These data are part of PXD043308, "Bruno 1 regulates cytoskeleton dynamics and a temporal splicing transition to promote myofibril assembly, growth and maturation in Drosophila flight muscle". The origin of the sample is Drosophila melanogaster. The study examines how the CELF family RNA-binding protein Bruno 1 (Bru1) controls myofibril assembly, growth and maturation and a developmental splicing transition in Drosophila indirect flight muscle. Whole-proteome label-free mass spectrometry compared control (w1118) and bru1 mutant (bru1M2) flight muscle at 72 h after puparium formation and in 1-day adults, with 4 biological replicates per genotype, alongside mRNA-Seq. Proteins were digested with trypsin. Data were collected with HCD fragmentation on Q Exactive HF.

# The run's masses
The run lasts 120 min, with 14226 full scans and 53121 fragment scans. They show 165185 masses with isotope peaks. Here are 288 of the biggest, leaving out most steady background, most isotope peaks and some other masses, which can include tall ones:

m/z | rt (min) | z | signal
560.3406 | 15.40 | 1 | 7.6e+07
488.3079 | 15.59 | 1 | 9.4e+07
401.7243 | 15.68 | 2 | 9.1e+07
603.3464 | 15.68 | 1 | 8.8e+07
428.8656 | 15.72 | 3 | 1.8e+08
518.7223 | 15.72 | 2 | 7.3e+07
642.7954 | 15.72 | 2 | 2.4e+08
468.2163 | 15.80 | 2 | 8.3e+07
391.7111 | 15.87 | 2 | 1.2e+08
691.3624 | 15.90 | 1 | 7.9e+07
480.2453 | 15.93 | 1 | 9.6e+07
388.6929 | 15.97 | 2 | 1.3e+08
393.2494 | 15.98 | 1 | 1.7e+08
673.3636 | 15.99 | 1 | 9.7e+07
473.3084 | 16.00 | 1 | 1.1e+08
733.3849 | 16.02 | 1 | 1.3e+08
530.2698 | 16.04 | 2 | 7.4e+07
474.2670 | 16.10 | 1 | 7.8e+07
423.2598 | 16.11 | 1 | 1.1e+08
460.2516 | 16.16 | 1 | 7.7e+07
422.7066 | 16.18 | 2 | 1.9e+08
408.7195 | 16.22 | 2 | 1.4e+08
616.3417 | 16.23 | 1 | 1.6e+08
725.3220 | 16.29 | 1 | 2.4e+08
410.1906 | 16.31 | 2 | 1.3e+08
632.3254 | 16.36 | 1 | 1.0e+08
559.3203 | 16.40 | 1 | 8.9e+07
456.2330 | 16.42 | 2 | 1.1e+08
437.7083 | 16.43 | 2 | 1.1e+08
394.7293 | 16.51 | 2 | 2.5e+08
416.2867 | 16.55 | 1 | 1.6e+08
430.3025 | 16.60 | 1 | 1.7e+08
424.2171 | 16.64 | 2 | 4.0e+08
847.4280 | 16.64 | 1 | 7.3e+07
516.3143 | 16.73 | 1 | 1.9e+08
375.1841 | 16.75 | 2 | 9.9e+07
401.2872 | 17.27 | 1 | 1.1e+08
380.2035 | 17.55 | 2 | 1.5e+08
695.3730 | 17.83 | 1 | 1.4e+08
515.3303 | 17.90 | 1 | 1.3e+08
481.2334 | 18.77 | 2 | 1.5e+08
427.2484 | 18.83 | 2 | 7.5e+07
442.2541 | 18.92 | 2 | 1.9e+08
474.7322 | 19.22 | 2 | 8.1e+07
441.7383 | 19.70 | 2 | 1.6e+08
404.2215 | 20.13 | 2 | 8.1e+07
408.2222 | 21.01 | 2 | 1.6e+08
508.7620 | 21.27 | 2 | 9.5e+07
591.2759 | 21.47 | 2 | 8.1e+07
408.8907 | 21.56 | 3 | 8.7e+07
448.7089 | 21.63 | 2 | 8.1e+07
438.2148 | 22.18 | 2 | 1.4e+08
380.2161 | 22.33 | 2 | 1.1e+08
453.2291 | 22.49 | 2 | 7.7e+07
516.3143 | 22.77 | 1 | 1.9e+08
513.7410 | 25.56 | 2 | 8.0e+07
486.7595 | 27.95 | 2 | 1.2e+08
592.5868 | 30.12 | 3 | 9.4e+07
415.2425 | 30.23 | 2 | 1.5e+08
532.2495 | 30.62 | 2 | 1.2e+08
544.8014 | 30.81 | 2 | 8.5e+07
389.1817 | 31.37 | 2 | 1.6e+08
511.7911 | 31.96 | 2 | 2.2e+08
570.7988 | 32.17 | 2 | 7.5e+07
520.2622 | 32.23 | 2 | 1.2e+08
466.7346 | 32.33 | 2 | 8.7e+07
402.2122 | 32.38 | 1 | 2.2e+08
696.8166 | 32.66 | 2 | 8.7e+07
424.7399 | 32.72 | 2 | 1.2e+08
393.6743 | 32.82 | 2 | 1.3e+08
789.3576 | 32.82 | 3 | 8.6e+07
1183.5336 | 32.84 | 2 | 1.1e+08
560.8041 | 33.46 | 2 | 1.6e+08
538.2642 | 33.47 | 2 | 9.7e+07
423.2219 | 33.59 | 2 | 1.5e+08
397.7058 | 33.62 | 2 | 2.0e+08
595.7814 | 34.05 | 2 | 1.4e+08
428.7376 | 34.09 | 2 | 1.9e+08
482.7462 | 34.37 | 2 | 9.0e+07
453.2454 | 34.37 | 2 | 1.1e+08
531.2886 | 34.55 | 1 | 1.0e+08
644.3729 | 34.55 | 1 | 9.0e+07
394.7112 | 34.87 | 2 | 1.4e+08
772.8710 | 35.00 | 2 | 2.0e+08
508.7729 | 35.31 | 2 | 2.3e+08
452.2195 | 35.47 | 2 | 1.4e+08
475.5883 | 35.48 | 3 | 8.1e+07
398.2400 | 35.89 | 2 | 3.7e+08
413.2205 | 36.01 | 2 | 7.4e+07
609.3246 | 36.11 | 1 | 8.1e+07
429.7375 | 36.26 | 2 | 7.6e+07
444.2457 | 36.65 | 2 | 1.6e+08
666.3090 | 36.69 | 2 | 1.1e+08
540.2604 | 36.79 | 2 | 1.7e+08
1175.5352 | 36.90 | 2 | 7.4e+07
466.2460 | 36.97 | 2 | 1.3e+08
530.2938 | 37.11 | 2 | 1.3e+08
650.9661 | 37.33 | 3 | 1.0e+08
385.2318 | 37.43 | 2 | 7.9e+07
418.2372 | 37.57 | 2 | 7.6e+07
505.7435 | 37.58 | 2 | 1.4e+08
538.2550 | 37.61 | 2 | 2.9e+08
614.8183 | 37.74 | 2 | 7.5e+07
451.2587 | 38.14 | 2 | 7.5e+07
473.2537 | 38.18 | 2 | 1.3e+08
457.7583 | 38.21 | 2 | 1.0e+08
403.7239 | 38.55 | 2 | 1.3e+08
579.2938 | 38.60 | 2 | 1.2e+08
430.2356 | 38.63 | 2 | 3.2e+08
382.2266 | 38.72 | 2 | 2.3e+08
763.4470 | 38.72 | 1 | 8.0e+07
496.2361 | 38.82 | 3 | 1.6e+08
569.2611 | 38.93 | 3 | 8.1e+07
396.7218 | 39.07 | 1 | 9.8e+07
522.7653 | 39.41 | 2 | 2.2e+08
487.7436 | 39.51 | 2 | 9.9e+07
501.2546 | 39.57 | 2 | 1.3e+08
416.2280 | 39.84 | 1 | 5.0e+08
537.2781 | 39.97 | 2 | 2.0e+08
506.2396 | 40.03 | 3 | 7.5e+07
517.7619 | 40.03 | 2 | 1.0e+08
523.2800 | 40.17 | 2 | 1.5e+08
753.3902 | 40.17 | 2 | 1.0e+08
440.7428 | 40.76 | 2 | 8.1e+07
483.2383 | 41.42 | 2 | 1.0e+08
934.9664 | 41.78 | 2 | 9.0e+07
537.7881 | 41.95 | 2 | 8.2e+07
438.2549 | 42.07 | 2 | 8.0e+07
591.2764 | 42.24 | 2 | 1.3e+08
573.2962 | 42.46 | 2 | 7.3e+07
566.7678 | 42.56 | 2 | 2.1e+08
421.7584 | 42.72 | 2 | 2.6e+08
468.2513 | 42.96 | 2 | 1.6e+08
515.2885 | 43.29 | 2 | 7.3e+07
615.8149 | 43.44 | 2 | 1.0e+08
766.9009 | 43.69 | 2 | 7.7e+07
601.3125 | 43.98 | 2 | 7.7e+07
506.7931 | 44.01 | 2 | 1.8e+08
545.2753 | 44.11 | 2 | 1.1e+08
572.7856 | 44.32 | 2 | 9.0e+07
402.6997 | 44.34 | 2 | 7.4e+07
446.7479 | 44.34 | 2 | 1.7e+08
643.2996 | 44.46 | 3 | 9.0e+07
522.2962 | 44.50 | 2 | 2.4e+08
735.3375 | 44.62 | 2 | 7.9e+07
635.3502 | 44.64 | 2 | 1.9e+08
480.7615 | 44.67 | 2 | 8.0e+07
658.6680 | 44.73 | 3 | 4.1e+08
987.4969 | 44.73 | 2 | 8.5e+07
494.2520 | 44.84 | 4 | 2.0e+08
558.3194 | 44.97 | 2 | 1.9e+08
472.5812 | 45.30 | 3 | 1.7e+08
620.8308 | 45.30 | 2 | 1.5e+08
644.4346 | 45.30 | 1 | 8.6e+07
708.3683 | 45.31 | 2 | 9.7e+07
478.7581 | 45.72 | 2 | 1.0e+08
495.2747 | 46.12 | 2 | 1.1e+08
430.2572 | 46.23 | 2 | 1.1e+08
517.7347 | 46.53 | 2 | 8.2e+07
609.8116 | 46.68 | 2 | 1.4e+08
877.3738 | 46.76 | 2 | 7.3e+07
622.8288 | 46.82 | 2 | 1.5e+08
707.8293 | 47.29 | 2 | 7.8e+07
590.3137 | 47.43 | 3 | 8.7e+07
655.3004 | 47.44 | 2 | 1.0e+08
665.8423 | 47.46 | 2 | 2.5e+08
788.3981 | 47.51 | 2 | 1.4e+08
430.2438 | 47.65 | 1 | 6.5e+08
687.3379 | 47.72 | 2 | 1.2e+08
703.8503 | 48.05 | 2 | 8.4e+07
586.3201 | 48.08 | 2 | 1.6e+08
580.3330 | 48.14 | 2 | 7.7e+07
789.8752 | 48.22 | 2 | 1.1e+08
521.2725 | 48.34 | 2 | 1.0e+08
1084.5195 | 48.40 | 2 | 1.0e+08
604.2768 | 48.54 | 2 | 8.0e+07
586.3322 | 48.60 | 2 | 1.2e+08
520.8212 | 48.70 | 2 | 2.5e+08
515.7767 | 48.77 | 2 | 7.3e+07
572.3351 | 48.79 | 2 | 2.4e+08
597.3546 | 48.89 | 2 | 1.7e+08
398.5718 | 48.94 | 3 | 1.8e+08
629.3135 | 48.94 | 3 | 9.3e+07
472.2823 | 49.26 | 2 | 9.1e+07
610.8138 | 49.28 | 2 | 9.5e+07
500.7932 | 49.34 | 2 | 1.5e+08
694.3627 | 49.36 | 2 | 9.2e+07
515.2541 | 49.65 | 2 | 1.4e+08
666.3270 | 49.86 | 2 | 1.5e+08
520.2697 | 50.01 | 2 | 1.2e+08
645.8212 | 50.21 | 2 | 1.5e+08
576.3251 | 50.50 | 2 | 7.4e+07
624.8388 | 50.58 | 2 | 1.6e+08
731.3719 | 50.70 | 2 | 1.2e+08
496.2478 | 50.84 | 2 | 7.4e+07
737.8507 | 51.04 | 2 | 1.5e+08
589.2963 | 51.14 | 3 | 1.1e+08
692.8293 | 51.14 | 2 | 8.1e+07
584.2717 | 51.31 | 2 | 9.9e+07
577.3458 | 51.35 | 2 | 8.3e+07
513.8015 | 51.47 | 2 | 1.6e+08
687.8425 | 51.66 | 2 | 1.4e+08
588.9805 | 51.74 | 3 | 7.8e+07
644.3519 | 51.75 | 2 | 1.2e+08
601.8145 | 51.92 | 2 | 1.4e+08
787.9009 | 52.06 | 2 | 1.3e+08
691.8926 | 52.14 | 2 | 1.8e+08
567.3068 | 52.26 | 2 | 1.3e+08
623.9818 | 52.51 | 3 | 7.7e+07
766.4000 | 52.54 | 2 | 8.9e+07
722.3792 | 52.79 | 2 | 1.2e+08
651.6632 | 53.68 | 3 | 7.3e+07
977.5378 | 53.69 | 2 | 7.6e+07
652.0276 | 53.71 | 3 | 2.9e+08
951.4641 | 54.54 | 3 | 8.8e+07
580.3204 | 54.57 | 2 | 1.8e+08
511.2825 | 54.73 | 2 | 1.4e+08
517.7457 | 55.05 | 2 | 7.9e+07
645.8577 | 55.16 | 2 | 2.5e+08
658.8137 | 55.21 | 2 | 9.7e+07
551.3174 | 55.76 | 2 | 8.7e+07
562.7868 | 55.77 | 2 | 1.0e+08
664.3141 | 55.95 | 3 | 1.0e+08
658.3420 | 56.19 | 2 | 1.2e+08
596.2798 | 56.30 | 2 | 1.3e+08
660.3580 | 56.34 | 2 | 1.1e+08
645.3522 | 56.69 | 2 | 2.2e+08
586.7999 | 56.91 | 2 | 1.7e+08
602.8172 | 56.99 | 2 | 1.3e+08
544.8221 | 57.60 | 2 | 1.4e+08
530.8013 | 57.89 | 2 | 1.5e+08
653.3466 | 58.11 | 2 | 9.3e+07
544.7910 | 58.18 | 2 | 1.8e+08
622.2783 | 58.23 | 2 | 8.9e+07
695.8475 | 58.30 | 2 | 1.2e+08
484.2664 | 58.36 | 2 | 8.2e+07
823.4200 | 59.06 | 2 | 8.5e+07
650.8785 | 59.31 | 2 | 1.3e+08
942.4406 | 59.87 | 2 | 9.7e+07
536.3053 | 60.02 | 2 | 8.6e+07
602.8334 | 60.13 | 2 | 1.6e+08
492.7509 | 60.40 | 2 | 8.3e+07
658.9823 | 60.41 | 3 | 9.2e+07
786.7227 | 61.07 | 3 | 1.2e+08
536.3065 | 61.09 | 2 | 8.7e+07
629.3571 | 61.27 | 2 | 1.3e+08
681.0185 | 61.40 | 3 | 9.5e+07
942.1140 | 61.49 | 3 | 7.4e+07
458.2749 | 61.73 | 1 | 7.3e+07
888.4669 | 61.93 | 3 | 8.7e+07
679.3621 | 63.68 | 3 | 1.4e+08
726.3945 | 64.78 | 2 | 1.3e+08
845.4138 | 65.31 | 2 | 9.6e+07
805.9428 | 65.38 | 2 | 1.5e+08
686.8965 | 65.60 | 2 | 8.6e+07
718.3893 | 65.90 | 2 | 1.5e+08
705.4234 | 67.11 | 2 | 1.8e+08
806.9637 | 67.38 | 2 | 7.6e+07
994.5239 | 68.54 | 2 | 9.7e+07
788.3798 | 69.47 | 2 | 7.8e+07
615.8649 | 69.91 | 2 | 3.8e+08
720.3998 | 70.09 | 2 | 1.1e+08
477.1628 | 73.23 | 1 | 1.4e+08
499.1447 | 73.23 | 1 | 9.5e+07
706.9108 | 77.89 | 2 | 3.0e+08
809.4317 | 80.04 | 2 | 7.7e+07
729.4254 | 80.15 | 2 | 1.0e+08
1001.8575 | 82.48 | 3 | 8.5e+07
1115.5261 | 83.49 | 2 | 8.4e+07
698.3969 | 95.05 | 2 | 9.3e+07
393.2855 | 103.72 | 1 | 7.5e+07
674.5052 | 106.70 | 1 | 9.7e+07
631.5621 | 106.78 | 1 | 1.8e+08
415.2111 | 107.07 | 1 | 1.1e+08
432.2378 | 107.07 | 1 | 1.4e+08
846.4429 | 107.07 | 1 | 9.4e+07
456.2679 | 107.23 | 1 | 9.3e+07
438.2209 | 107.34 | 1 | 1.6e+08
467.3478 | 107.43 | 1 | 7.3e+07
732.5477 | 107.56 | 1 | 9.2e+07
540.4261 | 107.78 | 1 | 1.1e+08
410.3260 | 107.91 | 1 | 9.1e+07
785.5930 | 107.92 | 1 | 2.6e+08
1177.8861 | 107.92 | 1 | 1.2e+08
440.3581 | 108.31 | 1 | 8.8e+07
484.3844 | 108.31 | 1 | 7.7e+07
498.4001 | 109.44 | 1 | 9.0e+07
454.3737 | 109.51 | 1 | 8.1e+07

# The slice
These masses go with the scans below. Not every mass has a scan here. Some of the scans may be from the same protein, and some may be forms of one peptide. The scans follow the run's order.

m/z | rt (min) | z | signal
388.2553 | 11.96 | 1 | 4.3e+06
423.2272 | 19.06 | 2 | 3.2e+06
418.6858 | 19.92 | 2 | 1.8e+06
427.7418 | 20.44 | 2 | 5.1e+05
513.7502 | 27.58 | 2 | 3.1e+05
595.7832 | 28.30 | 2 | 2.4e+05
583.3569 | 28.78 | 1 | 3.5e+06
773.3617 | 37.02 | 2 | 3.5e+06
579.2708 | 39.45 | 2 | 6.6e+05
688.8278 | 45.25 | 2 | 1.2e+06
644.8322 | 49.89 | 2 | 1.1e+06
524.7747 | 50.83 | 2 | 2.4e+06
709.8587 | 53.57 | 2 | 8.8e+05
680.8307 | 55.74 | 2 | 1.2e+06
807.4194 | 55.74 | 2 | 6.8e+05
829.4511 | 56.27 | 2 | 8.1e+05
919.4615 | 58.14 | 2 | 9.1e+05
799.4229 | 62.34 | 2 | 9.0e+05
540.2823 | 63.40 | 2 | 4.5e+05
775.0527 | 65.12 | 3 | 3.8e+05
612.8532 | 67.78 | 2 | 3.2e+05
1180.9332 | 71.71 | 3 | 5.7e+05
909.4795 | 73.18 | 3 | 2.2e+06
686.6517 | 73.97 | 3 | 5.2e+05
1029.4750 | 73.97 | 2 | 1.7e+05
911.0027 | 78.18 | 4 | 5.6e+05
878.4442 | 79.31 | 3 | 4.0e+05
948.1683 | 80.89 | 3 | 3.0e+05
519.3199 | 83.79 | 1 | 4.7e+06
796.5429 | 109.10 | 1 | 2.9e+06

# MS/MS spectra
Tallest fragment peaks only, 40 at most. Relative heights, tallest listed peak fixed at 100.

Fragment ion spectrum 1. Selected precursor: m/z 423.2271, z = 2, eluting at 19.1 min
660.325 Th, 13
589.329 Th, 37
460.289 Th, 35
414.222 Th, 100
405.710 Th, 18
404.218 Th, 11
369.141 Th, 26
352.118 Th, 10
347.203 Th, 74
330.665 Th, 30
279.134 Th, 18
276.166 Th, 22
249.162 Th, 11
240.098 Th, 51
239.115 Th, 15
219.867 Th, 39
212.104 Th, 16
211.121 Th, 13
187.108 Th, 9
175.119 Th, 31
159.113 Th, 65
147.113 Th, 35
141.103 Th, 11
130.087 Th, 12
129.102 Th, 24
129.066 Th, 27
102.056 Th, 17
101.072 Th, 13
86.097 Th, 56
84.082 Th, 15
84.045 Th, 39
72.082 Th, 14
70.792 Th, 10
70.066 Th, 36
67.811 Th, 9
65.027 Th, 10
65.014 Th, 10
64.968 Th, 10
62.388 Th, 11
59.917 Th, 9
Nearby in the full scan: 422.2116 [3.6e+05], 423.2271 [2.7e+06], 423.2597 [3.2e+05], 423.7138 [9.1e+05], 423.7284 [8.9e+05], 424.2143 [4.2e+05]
Shortlist:
1. QQEIATR	confident, 99%
From: Large ribosomal subunit protein mL52 (mRpL52, Q7JWG9)
Marked peaks:
imm(E-H2O)	84.045
imm(L/I)	86.097
a1	101.072
imm(E)	102.056
y1	175.119
b2-H2O	239.115
b2-NH3	240.098
y2	276.166
y3	347.203
b3-NH3	369.141
parent-H2O 2+	414.222
y4	460.289
y5	589.329

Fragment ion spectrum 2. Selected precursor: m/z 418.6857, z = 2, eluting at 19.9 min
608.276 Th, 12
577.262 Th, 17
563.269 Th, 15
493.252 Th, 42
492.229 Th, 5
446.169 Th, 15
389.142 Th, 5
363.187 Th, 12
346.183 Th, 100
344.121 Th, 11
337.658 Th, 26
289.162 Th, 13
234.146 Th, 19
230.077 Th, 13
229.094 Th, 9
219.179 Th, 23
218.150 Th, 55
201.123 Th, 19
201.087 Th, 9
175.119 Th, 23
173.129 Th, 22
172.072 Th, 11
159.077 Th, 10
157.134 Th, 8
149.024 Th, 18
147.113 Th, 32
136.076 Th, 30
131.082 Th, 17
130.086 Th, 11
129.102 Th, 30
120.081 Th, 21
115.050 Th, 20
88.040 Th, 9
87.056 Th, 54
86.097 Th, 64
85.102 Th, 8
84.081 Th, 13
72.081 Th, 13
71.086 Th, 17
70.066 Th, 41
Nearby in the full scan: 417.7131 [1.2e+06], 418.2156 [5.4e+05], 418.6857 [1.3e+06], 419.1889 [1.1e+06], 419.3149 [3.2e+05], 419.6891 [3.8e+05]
Shortlist:
1. GGNDFGGGR	confident, 99%
From: Glorund, isoform D (glo, A0ACD4DAT6)
Marked peaks:
a2	87.056
imm(D)	88.040
b2	115.050
imm(F)	120.081
int(GGG)	172.072
y1	175.119
b3	229.094
y3	289.162
b4	344.121
y4	346.183
y5	493.252
y6	608.276

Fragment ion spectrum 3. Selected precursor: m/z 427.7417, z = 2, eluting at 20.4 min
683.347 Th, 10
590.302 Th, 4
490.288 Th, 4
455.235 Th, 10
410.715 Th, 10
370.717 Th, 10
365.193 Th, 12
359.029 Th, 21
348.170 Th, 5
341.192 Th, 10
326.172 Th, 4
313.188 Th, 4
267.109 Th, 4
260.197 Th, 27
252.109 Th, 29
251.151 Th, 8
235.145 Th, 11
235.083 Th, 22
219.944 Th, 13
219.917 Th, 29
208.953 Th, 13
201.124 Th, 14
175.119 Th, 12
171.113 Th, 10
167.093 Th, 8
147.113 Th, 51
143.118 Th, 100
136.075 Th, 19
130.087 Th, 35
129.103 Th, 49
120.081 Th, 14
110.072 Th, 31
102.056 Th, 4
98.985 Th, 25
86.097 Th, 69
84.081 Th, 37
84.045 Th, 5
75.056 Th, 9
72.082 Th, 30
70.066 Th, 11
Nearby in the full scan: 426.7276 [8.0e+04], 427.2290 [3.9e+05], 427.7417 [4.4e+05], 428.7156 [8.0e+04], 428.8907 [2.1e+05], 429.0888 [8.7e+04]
Shortlist:
1. NHITEIK	confident, 99%
From: RE07536p (CG7800, Q5U162)
Marked peaks:
imm(E-H2O)	84.045
imm(K-NH3)	84.081
imm(L/I)	86.097
imm(E)	102.056
imm(H)	110.072
y1-H2O	129.103
y1-NH3	130.087
y1	147.113
b2-NH3	235.083
b2	252.109
y2	260.197
b3-NH3	348.170
b3	365.193
y6 2+	370.717
y4	490.288

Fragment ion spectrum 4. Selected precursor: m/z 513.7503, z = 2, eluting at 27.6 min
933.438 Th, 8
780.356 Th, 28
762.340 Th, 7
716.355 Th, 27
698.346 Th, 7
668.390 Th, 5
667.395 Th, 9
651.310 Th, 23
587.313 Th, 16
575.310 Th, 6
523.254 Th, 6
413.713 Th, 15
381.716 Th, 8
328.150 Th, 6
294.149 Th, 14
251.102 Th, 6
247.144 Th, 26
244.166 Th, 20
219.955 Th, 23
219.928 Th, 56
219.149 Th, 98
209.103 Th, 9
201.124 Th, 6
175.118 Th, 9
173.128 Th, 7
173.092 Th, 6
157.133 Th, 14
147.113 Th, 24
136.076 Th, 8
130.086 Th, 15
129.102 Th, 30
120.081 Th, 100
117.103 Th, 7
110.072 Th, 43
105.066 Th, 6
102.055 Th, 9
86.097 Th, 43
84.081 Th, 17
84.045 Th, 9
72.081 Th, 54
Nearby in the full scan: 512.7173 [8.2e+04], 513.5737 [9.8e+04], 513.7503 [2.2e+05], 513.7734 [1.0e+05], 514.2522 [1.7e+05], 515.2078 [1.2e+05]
Shortlist:
1. FVEGATQM(ox)K	confident, 99%
From: MIP32146p1 (CG13962-RA, G2J5U9)
Marked peaks:
imm(V)	72.081
imm(E-H2O)	84.045
imm(K-NH3)	84.081
imm(E)	102.055
imm(F)	120.081
y1-H2O	129.102
y1-NH3	130.086
y1	147.113
int(AT)	173.092
a2	219.149
b2	247.144
y2	294.149
y4	523.254
y6-CH4SO	587.313
y6	651.310
y7-CH4SO	716.355
y7-H2O	762.340
y7	780.356

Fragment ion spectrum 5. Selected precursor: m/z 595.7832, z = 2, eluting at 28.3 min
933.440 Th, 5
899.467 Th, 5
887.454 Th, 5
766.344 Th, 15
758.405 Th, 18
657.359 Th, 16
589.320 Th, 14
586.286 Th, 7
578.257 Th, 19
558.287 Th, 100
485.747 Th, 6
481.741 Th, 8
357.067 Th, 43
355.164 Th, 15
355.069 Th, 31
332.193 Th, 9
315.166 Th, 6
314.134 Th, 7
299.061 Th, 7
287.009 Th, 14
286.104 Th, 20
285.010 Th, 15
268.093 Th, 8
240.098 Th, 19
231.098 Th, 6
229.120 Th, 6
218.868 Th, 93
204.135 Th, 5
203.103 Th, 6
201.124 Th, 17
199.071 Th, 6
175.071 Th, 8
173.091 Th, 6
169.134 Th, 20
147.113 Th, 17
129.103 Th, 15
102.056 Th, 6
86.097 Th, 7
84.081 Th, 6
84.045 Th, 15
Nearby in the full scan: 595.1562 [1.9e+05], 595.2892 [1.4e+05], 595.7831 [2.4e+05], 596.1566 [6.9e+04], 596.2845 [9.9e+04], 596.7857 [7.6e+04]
Shortlist:
1. DSTETVPEQGK	confident, 99%
From: NOL1/NOP2/Sun domain family member 4 (l(2)10685, Q9VPX3)
Marked peaks:
imm(E-H2O)	84.045
imm(K-NH3)	84.081
imm(E)	102.056
y1-H2O	129.103
y1	147.113
a2	175.071
y2	204.135
b3-H2O	286.104
y3-NH3	315.166
y3	332.193
int(PEQ)	355.164
y9-H2O 2+	485.747
y5	558.287
y6	657.359
y7	758.405
y8	887.454

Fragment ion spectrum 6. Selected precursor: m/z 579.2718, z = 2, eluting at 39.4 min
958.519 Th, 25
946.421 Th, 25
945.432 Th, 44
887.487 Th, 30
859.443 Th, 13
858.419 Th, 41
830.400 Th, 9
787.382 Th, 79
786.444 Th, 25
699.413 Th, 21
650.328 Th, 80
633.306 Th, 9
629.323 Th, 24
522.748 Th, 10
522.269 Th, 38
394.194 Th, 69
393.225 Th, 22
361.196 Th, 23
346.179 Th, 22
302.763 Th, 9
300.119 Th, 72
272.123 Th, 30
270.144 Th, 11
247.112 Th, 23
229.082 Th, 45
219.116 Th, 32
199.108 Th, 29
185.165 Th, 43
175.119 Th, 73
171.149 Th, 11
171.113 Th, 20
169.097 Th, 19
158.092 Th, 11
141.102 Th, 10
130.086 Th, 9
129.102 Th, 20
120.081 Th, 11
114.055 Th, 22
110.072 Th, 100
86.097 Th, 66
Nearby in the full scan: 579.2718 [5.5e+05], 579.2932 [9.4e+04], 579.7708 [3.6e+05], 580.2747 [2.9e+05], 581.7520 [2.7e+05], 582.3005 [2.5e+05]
Shortlist:
1. (ac)-ADAAHQEFAR	confident, 99%
From: GH21896p (Spn42Da, Q8T0M5)
Marked peaks:
imm(H)	110.072
b1	114.055
imm(F)	120.081
y1-NH3	158.092
y1	175.119
b2	229.082
a3	272.123
b3	300.119
y3	393.225
y6 2+	394.194
y4	522.269
y9 2+	522.748
y5-NH3	633.306
y5	650.328
y6	787.382
y7	858.419

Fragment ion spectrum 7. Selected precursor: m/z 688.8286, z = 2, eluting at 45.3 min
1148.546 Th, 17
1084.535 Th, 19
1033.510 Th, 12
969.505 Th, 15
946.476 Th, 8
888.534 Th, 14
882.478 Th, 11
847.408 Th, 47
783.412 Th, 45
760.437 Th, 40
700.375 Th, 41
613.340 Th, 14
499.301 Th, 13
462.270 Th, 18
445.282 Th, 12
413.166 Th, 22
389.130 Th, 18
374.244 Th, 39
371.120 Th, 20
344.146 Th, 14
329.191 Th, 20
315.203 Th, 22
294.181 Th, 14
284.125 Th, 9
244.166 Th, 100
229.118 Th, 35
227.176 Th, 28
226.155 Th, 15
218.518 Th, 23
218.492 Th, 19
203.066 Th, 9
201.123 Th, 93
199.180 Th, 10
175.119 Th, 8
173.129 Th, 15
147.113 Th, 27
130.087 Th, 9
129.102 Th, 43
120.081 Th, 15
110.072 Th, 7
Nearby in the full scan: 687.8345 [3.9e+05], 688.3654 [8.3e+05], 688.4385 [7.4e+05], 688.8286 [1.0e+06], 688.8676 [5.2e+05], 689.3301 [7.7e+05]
Shortlist:
1. DIDSVM(ox)SNGLGPR	confident, 99%
From: L-gulonate 3-dehydrogenase (Had1, Q9VXI1)
Marked peaks:
y1	175.119
a2	201.123
b2	229.118
y3	329.191
b3	344.146
b4-H2O	413.166
y5	499.301
y6	613.340
y7	700.375
y8-CH4SO	783.412
y8	847.408
y9-CH4SO	882.478
y9	946.476
y10	1033.510
y11-CH4SO	1084.535
y11	1148.546

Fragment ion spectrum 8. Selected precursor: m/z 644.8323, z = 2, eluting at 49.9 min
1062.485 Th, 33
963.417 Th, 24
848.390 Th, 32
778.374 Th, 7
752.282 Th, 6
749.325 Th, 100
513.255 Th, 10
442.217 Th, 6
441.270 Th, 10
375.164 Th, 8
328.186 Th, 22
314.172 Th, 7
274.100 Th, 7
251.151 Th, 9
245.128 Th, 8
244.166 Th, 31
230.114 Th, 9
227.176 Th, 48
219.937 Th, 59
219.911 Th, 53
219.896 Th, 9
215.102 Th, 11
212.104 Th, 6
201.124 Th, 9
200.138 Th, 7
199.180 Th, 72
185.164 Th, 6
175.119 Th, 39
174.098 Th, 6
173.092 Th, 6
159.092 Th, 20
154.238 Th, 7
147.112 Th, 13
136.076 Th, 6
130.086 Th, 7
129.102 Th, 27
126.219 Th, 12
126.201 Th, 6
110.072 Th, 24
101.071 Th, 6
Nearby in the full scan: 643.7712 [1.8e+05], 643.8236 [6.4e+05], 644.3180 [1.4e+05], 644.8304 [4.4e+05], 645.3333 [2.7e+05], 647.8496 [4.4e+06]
Shortlist:
1. ILVDVPC(cam)TTDR	probable, 95%
From: NOL1/NOP2/Sun domain family member 4 (l(2)10685, Q9VPX3)
Marked peaks:
y1	175.119
a2	199.180
int(VD)	215.102
b2	227.176
int(VDV)	314.172
int(LVD)	328.186
y6 2+	375.164
b4	441.270
y6	749.325
y7	848.390
y8	963.417
y9	1062.485

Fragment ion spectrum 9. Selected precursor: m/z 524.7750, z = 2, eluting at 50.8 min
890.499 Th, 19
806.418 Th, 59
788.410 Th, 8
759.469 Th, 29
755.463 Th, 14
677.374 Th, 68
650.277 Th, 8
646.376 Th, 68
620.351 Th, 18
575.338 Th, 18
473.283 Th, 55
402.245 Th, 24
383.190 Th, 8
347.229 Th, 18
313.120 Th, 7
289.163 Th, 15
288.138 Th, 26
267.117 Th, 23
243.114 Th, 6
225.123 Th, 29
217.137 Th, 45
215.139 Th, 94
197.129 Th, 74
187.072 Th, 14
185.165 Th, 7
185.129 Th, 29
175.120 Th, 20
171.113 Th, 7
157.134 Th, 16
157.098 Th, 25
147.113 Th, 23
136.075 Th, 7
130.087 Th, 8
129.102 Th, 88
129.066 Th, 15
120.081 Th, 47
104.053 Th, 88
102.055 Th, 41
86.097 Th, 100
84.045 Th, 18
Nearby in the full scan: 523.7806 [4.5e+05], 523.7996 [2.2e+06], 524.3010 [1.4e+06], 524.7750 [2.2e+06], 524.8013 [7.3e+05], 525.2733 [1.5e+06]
Shortlist:
1. EIEGFALNR	confident, 99%
From: L-gulonate 3-dehydrogenase (Had1, Q9VXI1)
Marked peaks:
imm(E-H2O)	84.045
imm(L/I)	86.097
a1	102.055
imm(F)	120.081
int(AL-CO)	157.134
y1	175.120
int(AL)	185.129
int(EG)	187.072
a2	215.139
b2-H2O	225.123
y2	289.163
y3	402.245
y4	473.283
y5	620.351
y6	677.374
y7-H2O	788.410
y7	806.418
Likely also present: GVMLAVETVK, charge 2, m/z 523.80; its peaks: y1 147.113, b2 157.098, b3 288.138, y3 347.229, y5 575.338, y6 646.376, y8 890.499

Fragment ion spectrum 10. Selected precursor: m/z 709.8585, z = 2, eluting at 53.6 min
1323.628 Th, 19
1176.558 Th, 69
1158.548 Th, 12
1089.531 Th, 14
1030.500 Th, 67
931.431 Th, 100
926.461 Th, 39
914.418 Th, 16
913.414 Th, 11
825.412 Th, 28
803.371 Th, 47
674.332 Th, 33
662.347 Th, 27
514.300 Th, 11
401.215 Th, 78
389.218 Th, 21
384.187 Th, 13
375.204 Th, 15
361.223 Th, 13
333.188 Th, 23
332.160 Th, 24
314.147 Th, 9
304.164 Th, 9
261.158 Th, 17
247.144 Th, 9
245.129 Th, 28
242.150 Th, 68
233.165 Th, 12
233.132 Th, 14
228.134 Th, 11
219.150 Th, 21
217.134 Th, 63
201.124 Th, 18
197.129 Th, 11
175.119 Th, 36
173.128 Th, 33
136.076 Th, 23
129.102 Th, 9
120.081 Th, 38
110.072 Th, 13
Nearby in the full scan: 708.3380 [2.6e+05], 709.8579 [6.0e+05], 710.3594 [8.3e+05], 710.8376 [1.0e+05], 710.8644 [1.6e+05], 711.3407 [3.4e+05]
Shortlist:
1. GAIFVQEC(cam)IPER	confident, 99%
From: L-gulonate 3-dehydrogenase (Had1, Q9VXI1)
Marked peaks:
imm(F)	120.081
y1	175.119
int(FV-CO)	219.150
int(VQ)	228.134
int(IF-CO)	233.165
b3	242.150
int(FV)	247.144
int(IF)	261.158
y2	304.164
a4	361.223
int(FVQ)	375.204
y3-NH3	384.187
b4	389.218
y3	401.215
y4	514.300
y5	674.332
y6	803.371
y7-H2O	913.414
y7	931.431
y8	1030.500

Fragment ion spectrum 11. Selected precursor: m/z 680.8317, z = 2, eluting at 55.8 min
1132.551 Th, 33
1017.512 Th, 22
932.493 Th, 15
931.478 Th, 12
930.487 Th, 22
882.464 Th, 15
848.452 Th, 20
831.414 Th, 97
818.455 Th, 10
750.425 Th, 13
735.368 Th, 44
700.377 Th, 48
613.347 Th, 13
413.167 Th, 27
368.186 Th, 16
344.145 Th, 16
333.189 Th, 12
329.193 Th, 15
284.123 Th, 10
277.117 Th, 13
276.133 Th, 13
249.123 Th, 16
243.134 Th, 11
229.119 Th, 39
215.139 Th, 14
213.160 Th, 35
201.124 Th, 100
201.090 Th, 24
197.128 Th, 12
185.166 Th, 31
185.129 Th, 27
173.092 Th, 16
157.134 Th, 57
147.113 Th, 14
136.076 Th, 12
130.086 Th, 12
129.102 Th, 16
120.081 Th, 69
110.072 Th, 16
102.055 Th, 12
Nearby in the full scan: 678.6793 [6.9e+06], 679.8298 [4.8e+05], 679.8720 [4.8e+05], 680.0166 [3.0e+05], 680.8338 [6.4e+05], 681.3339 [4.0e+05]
Against scan 7, this peptide measures about 15.99 Da lighter. Recurring here: scan 7's b2, b3, y3, y6 and y7. Moved by the same mass: that scan's y8 to 831.414, y9 to 930.487, y10 to 1017.512, y11 to 1132.551.
Shortlist:
1. DIDSVMSNGLGPR	confident, 99%
From: L-gulonate 3-dehydrogenase (Had1, Q9VXI1)
Marked peaks:
a2	201.124
b2	229.119
y3	329.193
b3	344.145
b4-H2O	413.167
y6	613.347
y7	700.377
y8	831.414
y9	930.487
y10	1017.512
y11	1132.551

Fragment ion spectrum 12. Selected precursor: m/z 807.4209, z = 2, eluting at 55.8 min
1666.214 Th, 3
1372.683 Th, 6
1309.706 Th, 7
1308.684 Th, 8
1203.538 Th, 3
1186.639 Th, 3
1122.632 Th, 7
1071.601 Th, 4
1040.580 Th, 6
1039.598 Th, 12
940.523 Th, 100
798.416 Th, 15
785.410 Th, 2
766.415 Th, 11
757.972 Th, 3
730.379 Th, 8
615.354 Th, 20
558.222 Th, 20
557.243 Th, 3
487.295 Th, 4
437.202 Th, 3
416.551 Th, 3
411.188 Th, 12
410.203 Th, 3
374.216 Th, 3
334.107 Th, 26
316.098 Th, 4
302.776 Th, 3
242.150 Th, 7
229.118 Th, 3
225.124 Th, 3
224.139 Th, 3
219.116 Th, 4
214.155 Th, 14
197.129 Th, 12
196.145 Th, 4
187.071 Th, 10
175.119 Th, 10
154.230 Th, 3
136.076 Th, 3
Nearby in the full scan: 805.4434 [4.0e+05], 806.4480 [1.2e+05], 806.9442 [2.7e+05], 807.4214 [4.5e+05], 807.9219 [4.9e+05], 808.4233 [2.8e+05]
Shortlist:
1. QLGEM(ox)VPLDQLAQR	confident, 99%
From: L-gulonate 3-dehydrogenase (Had1, Q9VXI1)
Marked peaks:
y1	175.119
int(GE)	187.071
int(VP)	197.129
a2	214.155
b2-H2O	224.139
b2-NH3	225.124
int(LD)	229.118
b2	242.150
int(GEM(ox)-H2O)	316.098
int(GEM(ox))	334.107
y3	374.216
b4-H2O	410.203
b4-NH3	411.188
y4	487.295
b5-H2O	557.243
b5-NH3	558.222
y5	615.354
y6	730.379
parent-H2O 2+	798.416
y8	940.523
y9	1039.598
y10-CH4SO	1122.632
y10	1186.639
y12-CH4SO	1308.684
y12	1372.683

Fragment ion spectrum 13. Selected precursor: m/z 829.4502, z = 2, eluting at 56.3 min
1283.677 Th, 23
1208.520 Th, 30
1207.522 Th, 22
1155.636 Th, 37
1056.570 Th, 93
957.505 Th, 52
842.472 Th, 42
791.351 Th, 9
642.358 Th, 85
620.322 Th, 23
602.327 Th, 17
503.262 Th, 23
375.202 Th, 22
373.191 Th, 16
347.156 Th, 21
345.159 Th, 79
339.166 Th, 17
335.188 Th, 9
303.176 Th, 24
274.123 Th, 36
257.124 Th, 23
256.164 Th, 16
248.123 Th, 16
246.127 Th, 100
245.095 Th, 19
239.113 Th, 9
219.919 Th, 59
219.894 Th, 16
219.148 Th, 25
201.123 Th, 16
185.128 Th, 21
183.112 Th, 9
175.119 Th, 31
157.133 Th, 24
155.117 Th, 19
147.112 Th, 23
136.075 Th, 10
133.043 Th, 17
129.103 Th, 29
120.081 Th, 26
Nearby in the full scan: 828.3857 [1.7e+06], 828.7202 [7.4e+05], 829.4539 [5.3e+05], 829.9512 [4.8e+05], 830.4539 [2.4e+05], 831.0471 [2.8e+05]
Shortlist:
1. FVQQVVDTVPLEQR	confident, 99%
From: MIP32146p1 (CG13962-RA, G2J5U9)
Marked peaks:
imm(F)	120.081
y1	175.119
int(TV-H2O)	183.112
int(TV)	201.123
a2	219.148
int(QQ)	257.124
y2	303.176
b3	375.202
b4	503.262
b5	602.327
y5	642.358
y7	842.472
y8	957.505
y9	1056.570
y10	1155.636
y11	1283.677

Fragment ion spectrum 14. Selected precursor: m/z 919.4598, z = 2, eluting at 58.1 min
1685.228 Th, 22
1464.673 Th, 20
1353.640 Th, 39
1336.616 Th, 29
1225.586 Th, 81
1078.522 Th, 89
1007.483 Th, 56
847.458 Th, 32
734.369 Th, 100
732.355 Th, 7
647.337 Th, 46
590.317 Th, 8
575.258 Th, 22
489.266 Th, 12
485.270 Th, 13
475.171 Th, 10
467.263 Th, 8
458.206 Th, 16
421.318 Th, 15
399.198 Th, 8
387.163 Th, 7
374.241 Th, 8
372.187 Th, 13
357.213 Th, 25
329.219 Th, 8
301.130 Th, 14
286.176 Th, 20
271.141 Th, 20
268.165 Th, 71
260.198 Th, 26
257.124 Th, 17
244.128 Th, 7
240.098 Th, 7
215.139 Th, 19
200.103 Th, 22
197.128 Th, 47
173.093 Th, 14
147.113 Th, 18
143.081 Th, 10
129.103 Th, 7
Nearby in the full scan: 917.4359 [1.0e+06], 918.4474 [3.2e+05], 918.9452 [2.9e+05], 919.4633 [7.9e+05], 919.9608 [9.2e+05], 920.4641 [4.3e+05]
Shortlist:
1. LTAAQQFAC(cam)ISGTNDLK	confident, 99%
From: L-gulonate 3-dehydrogenase (Had1, Q9VXI1)
Marked peaks:
y1-H2O	129.103
int(AA)	143.081
y1	147.113
int(TA)	173.093
b2-H2O	197.128
int(AQ)	200.103
b2	215.139
int(TAA)	244.128
int(QQ)	257.124
y2	260.198
b3-H2O	268.165
int(AAQ)	271.141
b3	286.176
a4	329.219
b4	357.213
int(TAAQ)	372.187
int(AAQQ)	399.198
b5-H2O	467.263
b5	485.270
y4	489.266
y5	590.317
y6	647.337
y13-H2O 2+	732.355
y7	734.369
y8	847.458
y9	1007.483
y10	1078.522
y11	1225.586
y12-NH3	1336.616
y12	1353.640
y13-NH3	1464.673

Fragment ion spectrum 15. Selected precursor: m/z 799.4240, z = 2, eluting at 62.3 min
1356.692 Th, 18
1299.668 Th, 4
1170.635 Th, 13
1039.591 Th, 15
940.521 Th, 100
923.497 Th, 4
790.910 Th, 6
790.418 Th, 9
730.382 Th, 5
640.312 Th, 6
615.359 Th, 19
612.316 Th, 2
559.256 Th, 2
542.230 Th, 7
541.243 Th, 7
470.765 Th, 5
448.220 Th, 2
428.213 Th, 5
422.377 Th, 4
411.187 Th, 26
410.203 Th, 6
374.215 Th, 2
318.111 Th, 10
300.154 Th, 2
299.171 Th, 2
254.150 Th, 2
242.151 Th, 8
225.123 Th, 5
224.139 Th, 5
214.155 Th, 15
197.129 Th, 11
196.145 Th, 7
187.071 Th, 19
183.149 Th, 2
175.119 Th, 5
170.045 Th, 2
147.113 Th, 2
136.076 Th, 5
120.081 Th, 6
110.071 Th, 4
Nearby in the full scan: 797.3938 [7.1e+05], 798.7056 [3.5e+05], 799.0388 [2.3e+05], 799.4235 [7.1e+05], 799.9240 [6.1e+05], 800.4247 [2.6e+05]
Against scan 12, this peptide measures about 15.99 Da lighter. The peaks in common include that scan's b2, y1, y3, y5, y6, y8 and y9. Shifted by that mass: that scan's y10 to 1170.635, y12 to 1356.692.
Shortlist:
1. QLGEMVPLDQLAQR	confident, 99%
From: L-gulonate 3-dehydrogenase (Had1, Q9VXI1)
Marked peaks:
y1	175.119
int(GE)	187.071
int(VP)	197.129
a2	214.155
b2-H2O	224.139
b2-NH3	225.123
b2	242.151
b3	299.171
int(LGE)	300.154
int(GEM)	318.111
y3	374.215
b4-H2O	410.203
b4-NH3	411.187
b4	428.213
y8 2+	470.765
b5-H2O	541.243
b5-NH3	542.230
b5	559.256
y5	615.359
b6-H2O	640.312
y6	730.382
parent-H2O 2+	790.418
parent-NH3 2+	790.910
y8-NH3	923.497
y8	940.521
y9	1039.591
y10	1170.635
y11	1299.668
y12	1356.692

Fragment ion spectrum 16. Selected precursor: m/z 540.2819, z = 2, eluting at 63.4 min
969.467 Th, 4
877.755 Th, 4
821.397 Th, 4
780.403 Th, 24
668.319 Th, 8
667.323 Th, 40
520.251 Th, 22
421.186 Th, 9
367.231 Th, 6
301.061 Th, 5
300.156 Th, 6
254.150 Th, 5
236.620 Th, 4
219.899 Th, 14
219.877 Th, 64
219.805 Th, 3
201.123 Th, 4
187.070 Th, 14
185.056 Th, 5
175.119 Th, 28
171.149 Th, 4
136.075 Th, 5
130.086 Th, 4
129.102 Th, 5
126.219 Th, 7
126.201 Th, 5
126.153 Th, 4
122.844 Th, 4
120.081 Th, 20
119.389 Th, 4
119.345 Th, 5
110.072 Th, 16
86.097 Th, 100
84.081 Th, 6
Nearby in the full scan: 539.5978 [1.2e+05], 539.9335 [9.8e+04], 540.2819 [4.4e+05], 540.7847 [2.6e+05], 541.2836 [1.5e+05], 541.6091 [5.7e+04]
Shortlist:
1. EGILFVMDR	confident, 99%
From: Glorund, isoform D (glo, A0ACD4DAT6)
Marked peaks:
imm(L/I)	86.097
imm(F)	120.081
y1	175.119
b2	187.070
b3	300.156
y3	421.186
y4	520.251
y5	667.323
y6	780.403

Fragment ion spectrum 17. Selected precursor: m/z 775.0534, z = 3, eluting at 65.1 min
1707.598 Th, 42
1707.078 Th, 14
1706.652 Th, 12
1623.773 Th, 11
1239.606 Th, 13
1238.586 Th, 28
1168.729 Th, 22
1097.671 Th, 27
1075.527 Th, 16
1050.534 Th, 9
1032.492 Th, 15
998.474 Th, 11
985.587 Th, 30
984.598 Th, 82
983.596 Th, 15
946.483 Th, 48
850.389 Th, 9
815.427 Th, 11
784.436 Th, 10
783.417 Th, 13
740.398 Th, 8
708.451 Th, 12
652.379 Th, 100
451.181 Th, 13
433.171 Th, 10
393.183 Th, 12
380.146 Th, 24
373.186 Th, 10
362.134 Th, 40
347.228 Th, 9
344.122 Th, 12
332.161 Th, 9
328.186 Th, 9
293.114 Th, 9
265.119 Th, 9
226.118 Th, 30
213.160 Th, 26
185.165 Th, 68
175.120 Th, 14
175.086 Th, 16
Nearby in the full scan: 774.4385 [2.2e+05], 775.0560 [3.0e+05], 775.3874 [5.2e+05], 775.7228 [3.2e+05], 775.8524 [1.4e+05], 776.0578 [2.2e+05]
Shortlist:
1. LVDPQFGTGGLYEYMPAHSIK	confident, 99%
From: NOL1/NOP2/Sun domain family member 4 (l(2)10685, Q9VPX3)
Marked peaks:
a2	185.165
b2	213.160
int(PQ)	226.118
int(YE-CO)	265.119
int(YE)	293.114
b3	328.186
y3	347.228
int(PQF)	373.186
y6	652.379
y7	783.417
y8	946.483
y18 2+	998.474
b19 2+	1032.492
y9	1075.527
y10	1238.586
y15	1623.773

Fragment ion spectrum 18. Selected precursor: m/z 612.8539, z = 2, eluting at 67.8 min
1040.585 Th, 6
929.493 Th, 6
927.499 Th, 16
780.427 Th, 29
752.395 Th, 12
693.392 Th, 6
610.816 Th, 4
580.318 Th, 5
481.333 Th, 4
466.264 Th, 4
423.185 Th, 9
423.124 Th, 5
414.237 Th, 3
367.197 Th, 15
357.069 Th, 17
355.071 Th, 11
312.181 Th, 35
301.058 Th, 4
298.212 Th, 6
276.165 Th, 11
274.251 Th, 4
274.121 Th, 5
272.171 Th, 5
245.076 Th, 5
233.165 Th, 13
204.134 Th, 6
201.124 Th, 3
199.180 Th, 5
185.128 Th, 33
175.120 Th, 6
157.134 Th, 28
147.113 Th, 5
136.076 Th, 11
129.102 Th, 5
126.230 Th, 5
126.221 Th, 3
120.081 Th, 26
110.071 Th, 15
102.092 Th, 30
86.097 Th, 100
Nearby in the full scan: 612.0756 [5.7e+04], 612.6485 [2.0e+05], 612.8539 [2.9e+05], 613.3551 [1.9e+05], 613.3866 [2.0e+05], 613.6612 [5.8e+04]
Shortlist:
1. LALFSINVYGK	confident, 99%
From: GH21896p (Spn42Da, Q8T0M5)
Marked peaks:
imm(L/I)	86.097
imm(F)	120.081
y1-H2O	129.102
imm(Y)	136.076
y1	147.113
a2	157.134
b2	185.128
int(SI)	201.124
y2	204.134
b3	298.212
y3	367.197
int(SINV)	414.237
y4	466.264
y6	693.392
y7	780.427
y8	927.499
y9	1040.585

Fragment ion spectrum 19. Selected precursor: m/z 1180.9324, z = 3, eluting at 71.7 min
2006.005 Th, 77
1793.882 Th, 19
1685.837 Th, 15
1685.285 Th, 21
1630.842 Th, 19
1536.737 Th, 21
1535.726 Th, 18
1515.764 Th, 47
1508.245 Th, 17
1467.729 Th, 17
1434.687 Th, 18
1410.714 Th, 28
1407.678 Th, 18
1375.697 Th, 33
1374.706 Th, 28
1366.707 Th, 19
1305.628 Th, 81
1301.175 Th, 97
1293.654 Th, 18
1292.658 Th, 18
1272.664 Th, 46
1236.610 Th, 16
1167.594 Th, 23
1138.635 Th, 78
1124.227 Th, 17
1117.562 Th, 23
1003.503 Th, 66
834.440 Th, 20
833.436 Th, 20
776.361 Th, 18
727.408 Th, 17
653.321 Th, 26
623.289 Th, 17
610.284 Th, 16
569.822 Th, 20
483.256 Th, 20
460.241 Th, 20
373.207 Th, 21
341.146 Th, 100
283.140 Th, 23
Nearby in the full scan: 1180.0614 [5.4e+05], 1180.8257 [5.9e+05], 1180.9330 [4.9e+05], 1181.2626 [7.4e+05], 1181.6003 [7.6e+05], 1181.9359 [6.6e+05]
Shortlist:
1. GLPENPNAFGPLTNLPDYTYLDGRPTPLGANQK	probable, 90%
From: Large ribosomal subunit protein mL52 (mRpL52, Q7JWG9)
Marked peaks:
int(PNA)	283.140
int(PEN)	341.146
y11 2+	569.822
y7	727.408
b8-NH3	776.361
y18 2+	1003.503
y31 3+	1124.227
y11	1138.635
y21 2+	1167.594
y23 2+	1272.664
y24-NH3 2+	1292.658
y24 2+	1301.175
y25 2+	1374.706
b26 2+	1407.678
y28 2+	1515.764
y15	1630.842
y31 2+	1685.837
y18	2006.005

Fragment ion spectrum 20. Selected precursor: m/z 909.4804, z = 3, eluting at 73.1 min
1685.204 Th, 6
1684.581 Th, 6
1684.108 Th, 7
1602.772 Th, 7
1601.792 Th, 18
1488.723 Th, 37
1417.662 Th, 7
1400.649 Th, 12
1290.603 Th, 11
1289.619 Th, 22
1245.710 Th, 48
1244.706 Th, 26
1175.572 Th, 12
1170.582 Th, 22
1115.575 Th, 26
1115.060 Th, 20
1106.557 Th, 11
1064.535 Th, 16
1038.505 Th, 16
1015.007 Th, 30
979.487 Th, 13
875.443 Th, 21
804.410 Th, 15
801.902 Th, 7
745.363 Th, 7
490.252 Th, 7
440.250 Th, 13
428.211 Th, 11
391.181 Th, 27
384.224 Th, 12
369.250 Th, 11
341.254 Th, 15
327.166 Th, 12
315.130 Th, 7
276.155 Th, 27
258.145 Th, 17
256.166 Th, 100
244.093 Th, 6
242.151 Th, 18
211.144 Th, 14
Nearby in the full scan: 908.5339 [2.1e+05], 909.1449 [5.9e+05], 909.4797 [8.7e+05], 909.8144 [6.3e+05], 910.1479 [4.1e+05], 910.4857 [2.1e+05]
Shortlist:
1. IAALQTVADQLIAQNHYASNLVDEK isolated at M+1	probable, 90%
From: Spectrin alpha chain (alpha-Spec, P13395)
Marked peaks:
int(LQ)	242.151
int(DQ)	244.093
b3	256.166
y2-H2O	258.145
y2	276.155
int(ADQ)	315.130
a4	341.254
b4	369.250
int(AALQ)	384.224
y3	391.181
int(ADQL)	428.211
y4	490.252
y7	804.410
y8	875.443
y17 2+	979.487
y18 2+	1015.007
y9	1038.505
y19 2+	1064.535
y20-NH3 2+	1106.557
y20 2+	1115.060
y21-NH3 2+	1170.582
y10	1175.572
y11	1289.619
y12-NH3	1400.649
y12	1417.662
y13	1488.723
y14	1601.792

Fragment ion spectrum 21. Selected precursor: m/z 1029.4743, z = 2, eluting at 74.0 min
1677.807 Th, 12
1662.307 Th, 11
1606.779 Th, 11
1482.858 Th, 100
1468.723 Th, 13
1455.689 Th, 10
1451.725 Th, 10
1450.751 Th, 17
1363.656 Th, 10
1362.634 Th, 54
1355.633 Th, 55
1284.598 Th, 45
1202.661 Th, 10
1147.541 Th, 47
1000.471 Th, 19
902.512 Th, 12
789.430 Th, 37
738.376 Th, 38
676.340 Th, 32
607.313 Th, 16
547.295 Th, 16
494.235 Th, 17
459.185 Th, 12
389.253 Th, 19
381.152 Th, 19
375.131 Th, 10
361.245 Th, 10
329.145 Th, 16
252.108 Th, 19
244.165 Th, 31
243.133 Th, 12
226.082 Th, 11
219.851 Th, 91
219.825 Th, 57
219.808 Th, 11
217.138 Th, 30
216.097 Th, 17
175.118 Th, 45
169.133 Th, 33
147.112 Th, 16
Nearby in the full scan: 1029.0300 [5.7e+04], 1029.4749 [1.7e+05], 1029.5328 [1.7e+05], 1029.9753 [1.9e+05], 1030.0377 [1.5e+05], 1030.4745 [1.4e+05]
Shortlist:
1. SQNEMLAHFFDYADTLR	confident, 99%
From: MIP32146p1 (CG13962-RA, G2J5U9)
Marked peaks:
y1	175.118
b2	216.097
int(NEM)	375.131
y3	389.253
b4	459.185
y6	738.376
y8	1000.471
y9	1147.541
y10	1284.598
y11	1355.633
y12	1468.723

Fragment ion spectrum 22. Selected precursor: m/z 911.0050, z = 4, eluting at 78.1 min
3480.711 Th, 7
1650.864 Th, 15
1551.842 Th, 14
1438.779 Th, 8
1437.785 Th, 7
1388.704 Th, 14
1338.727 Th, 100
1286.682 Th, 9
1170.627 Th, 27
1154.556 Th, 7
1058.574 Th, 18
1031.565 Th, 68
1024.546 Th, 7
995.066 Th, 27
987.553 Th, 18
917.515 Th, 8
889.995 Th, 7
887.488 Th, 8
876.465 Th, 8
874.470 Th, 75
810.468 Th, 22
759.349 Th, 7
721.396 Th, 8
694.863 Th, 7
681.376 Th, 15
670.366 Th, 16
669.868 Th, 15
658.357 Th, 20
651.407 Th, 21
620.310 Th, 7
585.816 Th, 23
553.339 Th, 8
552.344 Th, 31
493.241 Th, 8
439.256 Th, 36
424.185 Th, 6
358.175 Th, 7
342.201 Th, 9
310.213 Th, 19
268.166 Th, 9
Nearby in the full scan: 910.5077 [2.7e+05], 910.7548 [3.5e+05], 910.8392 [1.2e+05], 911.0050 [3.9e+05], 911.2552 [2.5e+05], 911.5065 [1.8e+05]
Shortlist:
1. ANVLVSHPVNPPYYVPLVEIVPAPWTKPEWVK isolated at M+2	probable, 90%
From: L-gulonate 3-dehydrogenase (Had1, Q9VXI1)
Marked peaks:
int(VPA)	268.166
int(VPL)	310.213
int(LVE)	342.201
int(PPY)	358.175
int(PYY)	424.185
int(PLVE)	439.256
y9 2+	585.816
int(PPYYV)	620.310
int(PLVEIV)	651.407
y5	658.357
y11 2+	669.868
y11 2+ 13C	670.366
b13 2+	694.863
b7	721.396
b16 2+	874.470
y7	887.488
y15 2+	889.995
b9	917.515
y17 2+	995.066
b10	1031.565
y9	1170.627
y11	1338.727
b13	1388.704
y12	1437.785
y12 13C	1438.779
b15	1650.864

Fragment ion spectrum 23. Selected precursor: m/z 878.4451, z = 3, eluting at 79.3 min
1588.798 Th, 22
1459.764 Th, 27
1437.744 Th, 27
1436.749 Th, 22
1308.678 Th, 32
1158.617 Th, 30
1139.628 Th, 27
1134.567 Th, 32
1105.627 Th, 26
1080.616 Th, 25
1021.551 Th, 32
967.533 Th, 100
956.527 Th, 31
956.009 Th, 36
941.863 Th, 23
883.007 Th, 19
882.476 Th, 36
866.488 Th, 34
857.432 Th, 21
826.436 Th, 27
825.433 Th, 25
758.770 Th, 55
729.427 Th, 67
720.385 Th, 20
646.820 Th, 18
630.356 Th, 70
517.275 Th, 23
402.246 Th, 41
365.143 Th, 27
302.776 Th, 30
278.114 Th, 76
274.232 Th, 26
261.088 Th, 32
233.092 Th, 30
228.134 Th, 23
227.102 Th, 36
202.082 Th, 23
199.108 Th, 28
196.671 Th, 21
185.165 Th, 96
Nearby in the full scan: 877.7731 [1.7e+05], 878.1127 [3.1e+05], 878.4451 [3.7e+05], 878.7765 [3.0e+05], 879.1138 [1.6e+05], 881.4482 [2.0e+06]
Shortlist:
1. YNSPEMFLNVQNN(deam)ITHVLDQVR isolated at M+1	unlikely, 35%
2. YNSPEMFLNVQN(deam)NITHVLDQVR isolated at M+1	unlikely, 30%
3. YNSPEMFLNVQ(deam)NNITHVLDQVR isolated at M+1	unlikely, 10%
4. YNSPEMFLN(deam)VQNNITHVLDQVR isolated at M+1	unlikely, 10%
From: COP9 signalosome complex subunit 3 (CSN3, Q8SYG2)
Marked peaks for the leading candidate:
int(PE-CO)	199.108
int(NS)	202.082
int(PE)	227.102
int(LN)	228.134
b2-NH3	261.088
b2	278.114
b3	365.143
y3	402.246
y4	517.275
y5	630.356
y6	729.427
y7	866.488
y15 2+	882.476
y16 2+	956.009
y8	967.533
y9	1080.616
y19 2+	1134.567
y12	1437.744

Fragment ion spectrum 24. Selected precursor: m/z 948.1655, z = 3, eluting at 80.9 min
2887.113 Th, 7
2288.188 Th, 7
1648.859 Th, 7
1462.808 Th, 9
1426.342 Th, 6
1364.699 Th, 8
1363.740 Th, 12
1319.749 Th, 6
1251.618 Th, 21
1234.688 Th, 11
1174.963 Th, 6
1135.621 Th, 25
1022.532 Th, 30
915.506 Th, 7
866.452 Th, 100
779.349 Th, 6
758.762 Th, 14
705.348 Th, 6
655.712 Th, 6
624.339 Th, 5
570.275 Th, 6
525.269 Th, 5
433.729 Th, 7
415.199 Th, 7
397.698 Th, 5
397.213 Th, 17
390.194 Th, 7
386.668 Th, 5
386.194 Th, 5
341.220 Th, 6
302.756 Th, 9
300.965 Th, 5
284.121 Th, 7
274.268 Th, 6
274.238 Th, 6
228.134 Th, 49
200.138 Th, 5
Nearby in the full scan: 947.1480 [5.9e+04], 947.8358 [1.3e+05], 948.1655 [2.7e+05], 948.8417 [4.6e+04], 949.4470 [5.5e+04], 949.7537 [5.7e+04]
Shortlist: unassigned

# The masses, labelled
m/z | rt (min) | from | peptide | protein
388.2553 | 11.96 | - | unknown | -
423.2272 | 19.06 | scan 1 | QQEIATR | mRpL52
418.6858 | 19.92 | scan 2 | GGNDFGGGR | glo
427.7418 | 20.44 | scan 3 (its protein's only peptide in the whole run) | NHITEIK | RE07536p (Q5U162) (rests on one peptide)
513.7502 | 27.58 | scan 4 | FVEGATQM(ox)K | MIP32146p1 (G2J5U9)
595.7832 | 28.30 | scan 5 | DSTETVPEQGK | NOL1/NOP2/Sun domain family member 4 (Q9VPX3)
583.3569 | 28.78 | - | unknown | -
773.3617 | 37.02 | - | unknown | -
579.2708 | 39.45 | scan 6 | (ac)-ADAAHQEFAR | Spn42Da
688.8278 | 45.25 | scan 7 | DIDSVM(ox)SNGLGPR | Had1
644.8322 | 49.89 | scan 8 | ILVDVPC(cam)TTDR | NOL1/NOP2/Sun domain family member 4 (Q9VPX3)
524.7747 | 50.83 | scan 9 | EIEGFALNR | Had1
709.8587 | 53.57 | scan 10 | GAIFVQEC(cam)IPER | Had1
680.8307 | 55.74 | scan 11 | DIDSVMSNGLGPR | Had1
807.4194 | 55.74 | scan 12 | QLGEM(ox)VPLDQLAQR | Had1
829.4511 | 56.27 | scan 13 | FVQQVVDTVPLEQR | MIP32146p1 (G2J5U9)
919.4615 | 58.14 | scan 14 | LTAAQQFAC(cam)ISGTNDLK | Had1
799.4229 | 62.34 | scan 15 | QLGEMVPLDQLAQR | Had1
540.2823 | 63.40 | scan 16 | EGILFVMDR | glo
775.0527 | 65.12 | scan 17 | LVDPQFGTGGLYEYMPAHSIK | NOL1/NOP2/Sun domain family member 4 (Q9VPX3)
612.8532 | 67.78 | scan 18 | LALFSINVYGK | Spn42Da
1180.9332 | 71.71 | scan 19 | GLPENPNAFGPLTNLPDYTYLDGRPTPLGANQK | mRpL52
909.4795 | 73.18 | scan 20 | IAALQTVADQLIAQNHYASNLVDEK isolated at M+1 | alpha-Spec
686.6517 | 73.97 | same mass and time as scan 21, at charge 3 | SQNEMLAHFFDYADTLR | MIP32146p1 (G2J5U9)
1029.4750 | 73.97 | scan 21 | SQNEMLAHFFDYADTLR | MIP32146p1 (G2J5U9)
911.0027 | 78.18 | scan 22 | ANVLVSHPVNPPYYVPLVEIVPAPWTKPEWVK isolated at M+2 | Had1
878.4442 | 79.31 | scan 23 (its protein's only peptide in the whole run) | YNSPEMFLNVQNN(deam)ITHVLDQVR isolated at M+1 (uncertain) | CSN3 (rests on one peptide)
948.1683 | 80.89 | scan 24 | unknown | -
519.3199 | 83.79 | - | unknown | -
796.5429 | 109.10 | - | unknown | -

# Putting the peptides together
- Scans 1 and 19: 2 peptides of Large ribosomal subunit protein mL52 (mRpL52, Q7JWG9). These scans cover residues 38-70 and 76-82 of its 126 residues.
- Scans 2 and 16: 2 peptides of Glorund, isoform D (glo, A0ACD4DAT6). These scans cover residues 176-184 and 255-263 of its 586 residues.
- Scans 4, 13 and 21: 3 peptides of MIP32146p1 (CG13962-RA, G2J5U9). These scans cover residues 23-39, 53-66 and 145-153 of its 197 residues.
- Scans 5, 8 and 17: 3 peptides of NOL1/NOP2/Sun domain family member 4 (l(2)10685, Q9VPX3). These scans cover residues 102-112, 189-209 and 369-379 of its 503 residues.
- Scans 6 and 18: 2 peptides of GH21896p (Spn42Da, Q8T0M5). These scans cover residues 41-50 and 52-62 of its 418 residues.
- Scans 7, 9, 10, 11, 12, 14, 15 and 22: 6 peptides of L-gulonate 3-dehydrogenase (Had1, Q9VXI1). These scans cover residues 65-81, 86-97, 138-169, 188-196, 218-230 and 282-295 of its 315 residues.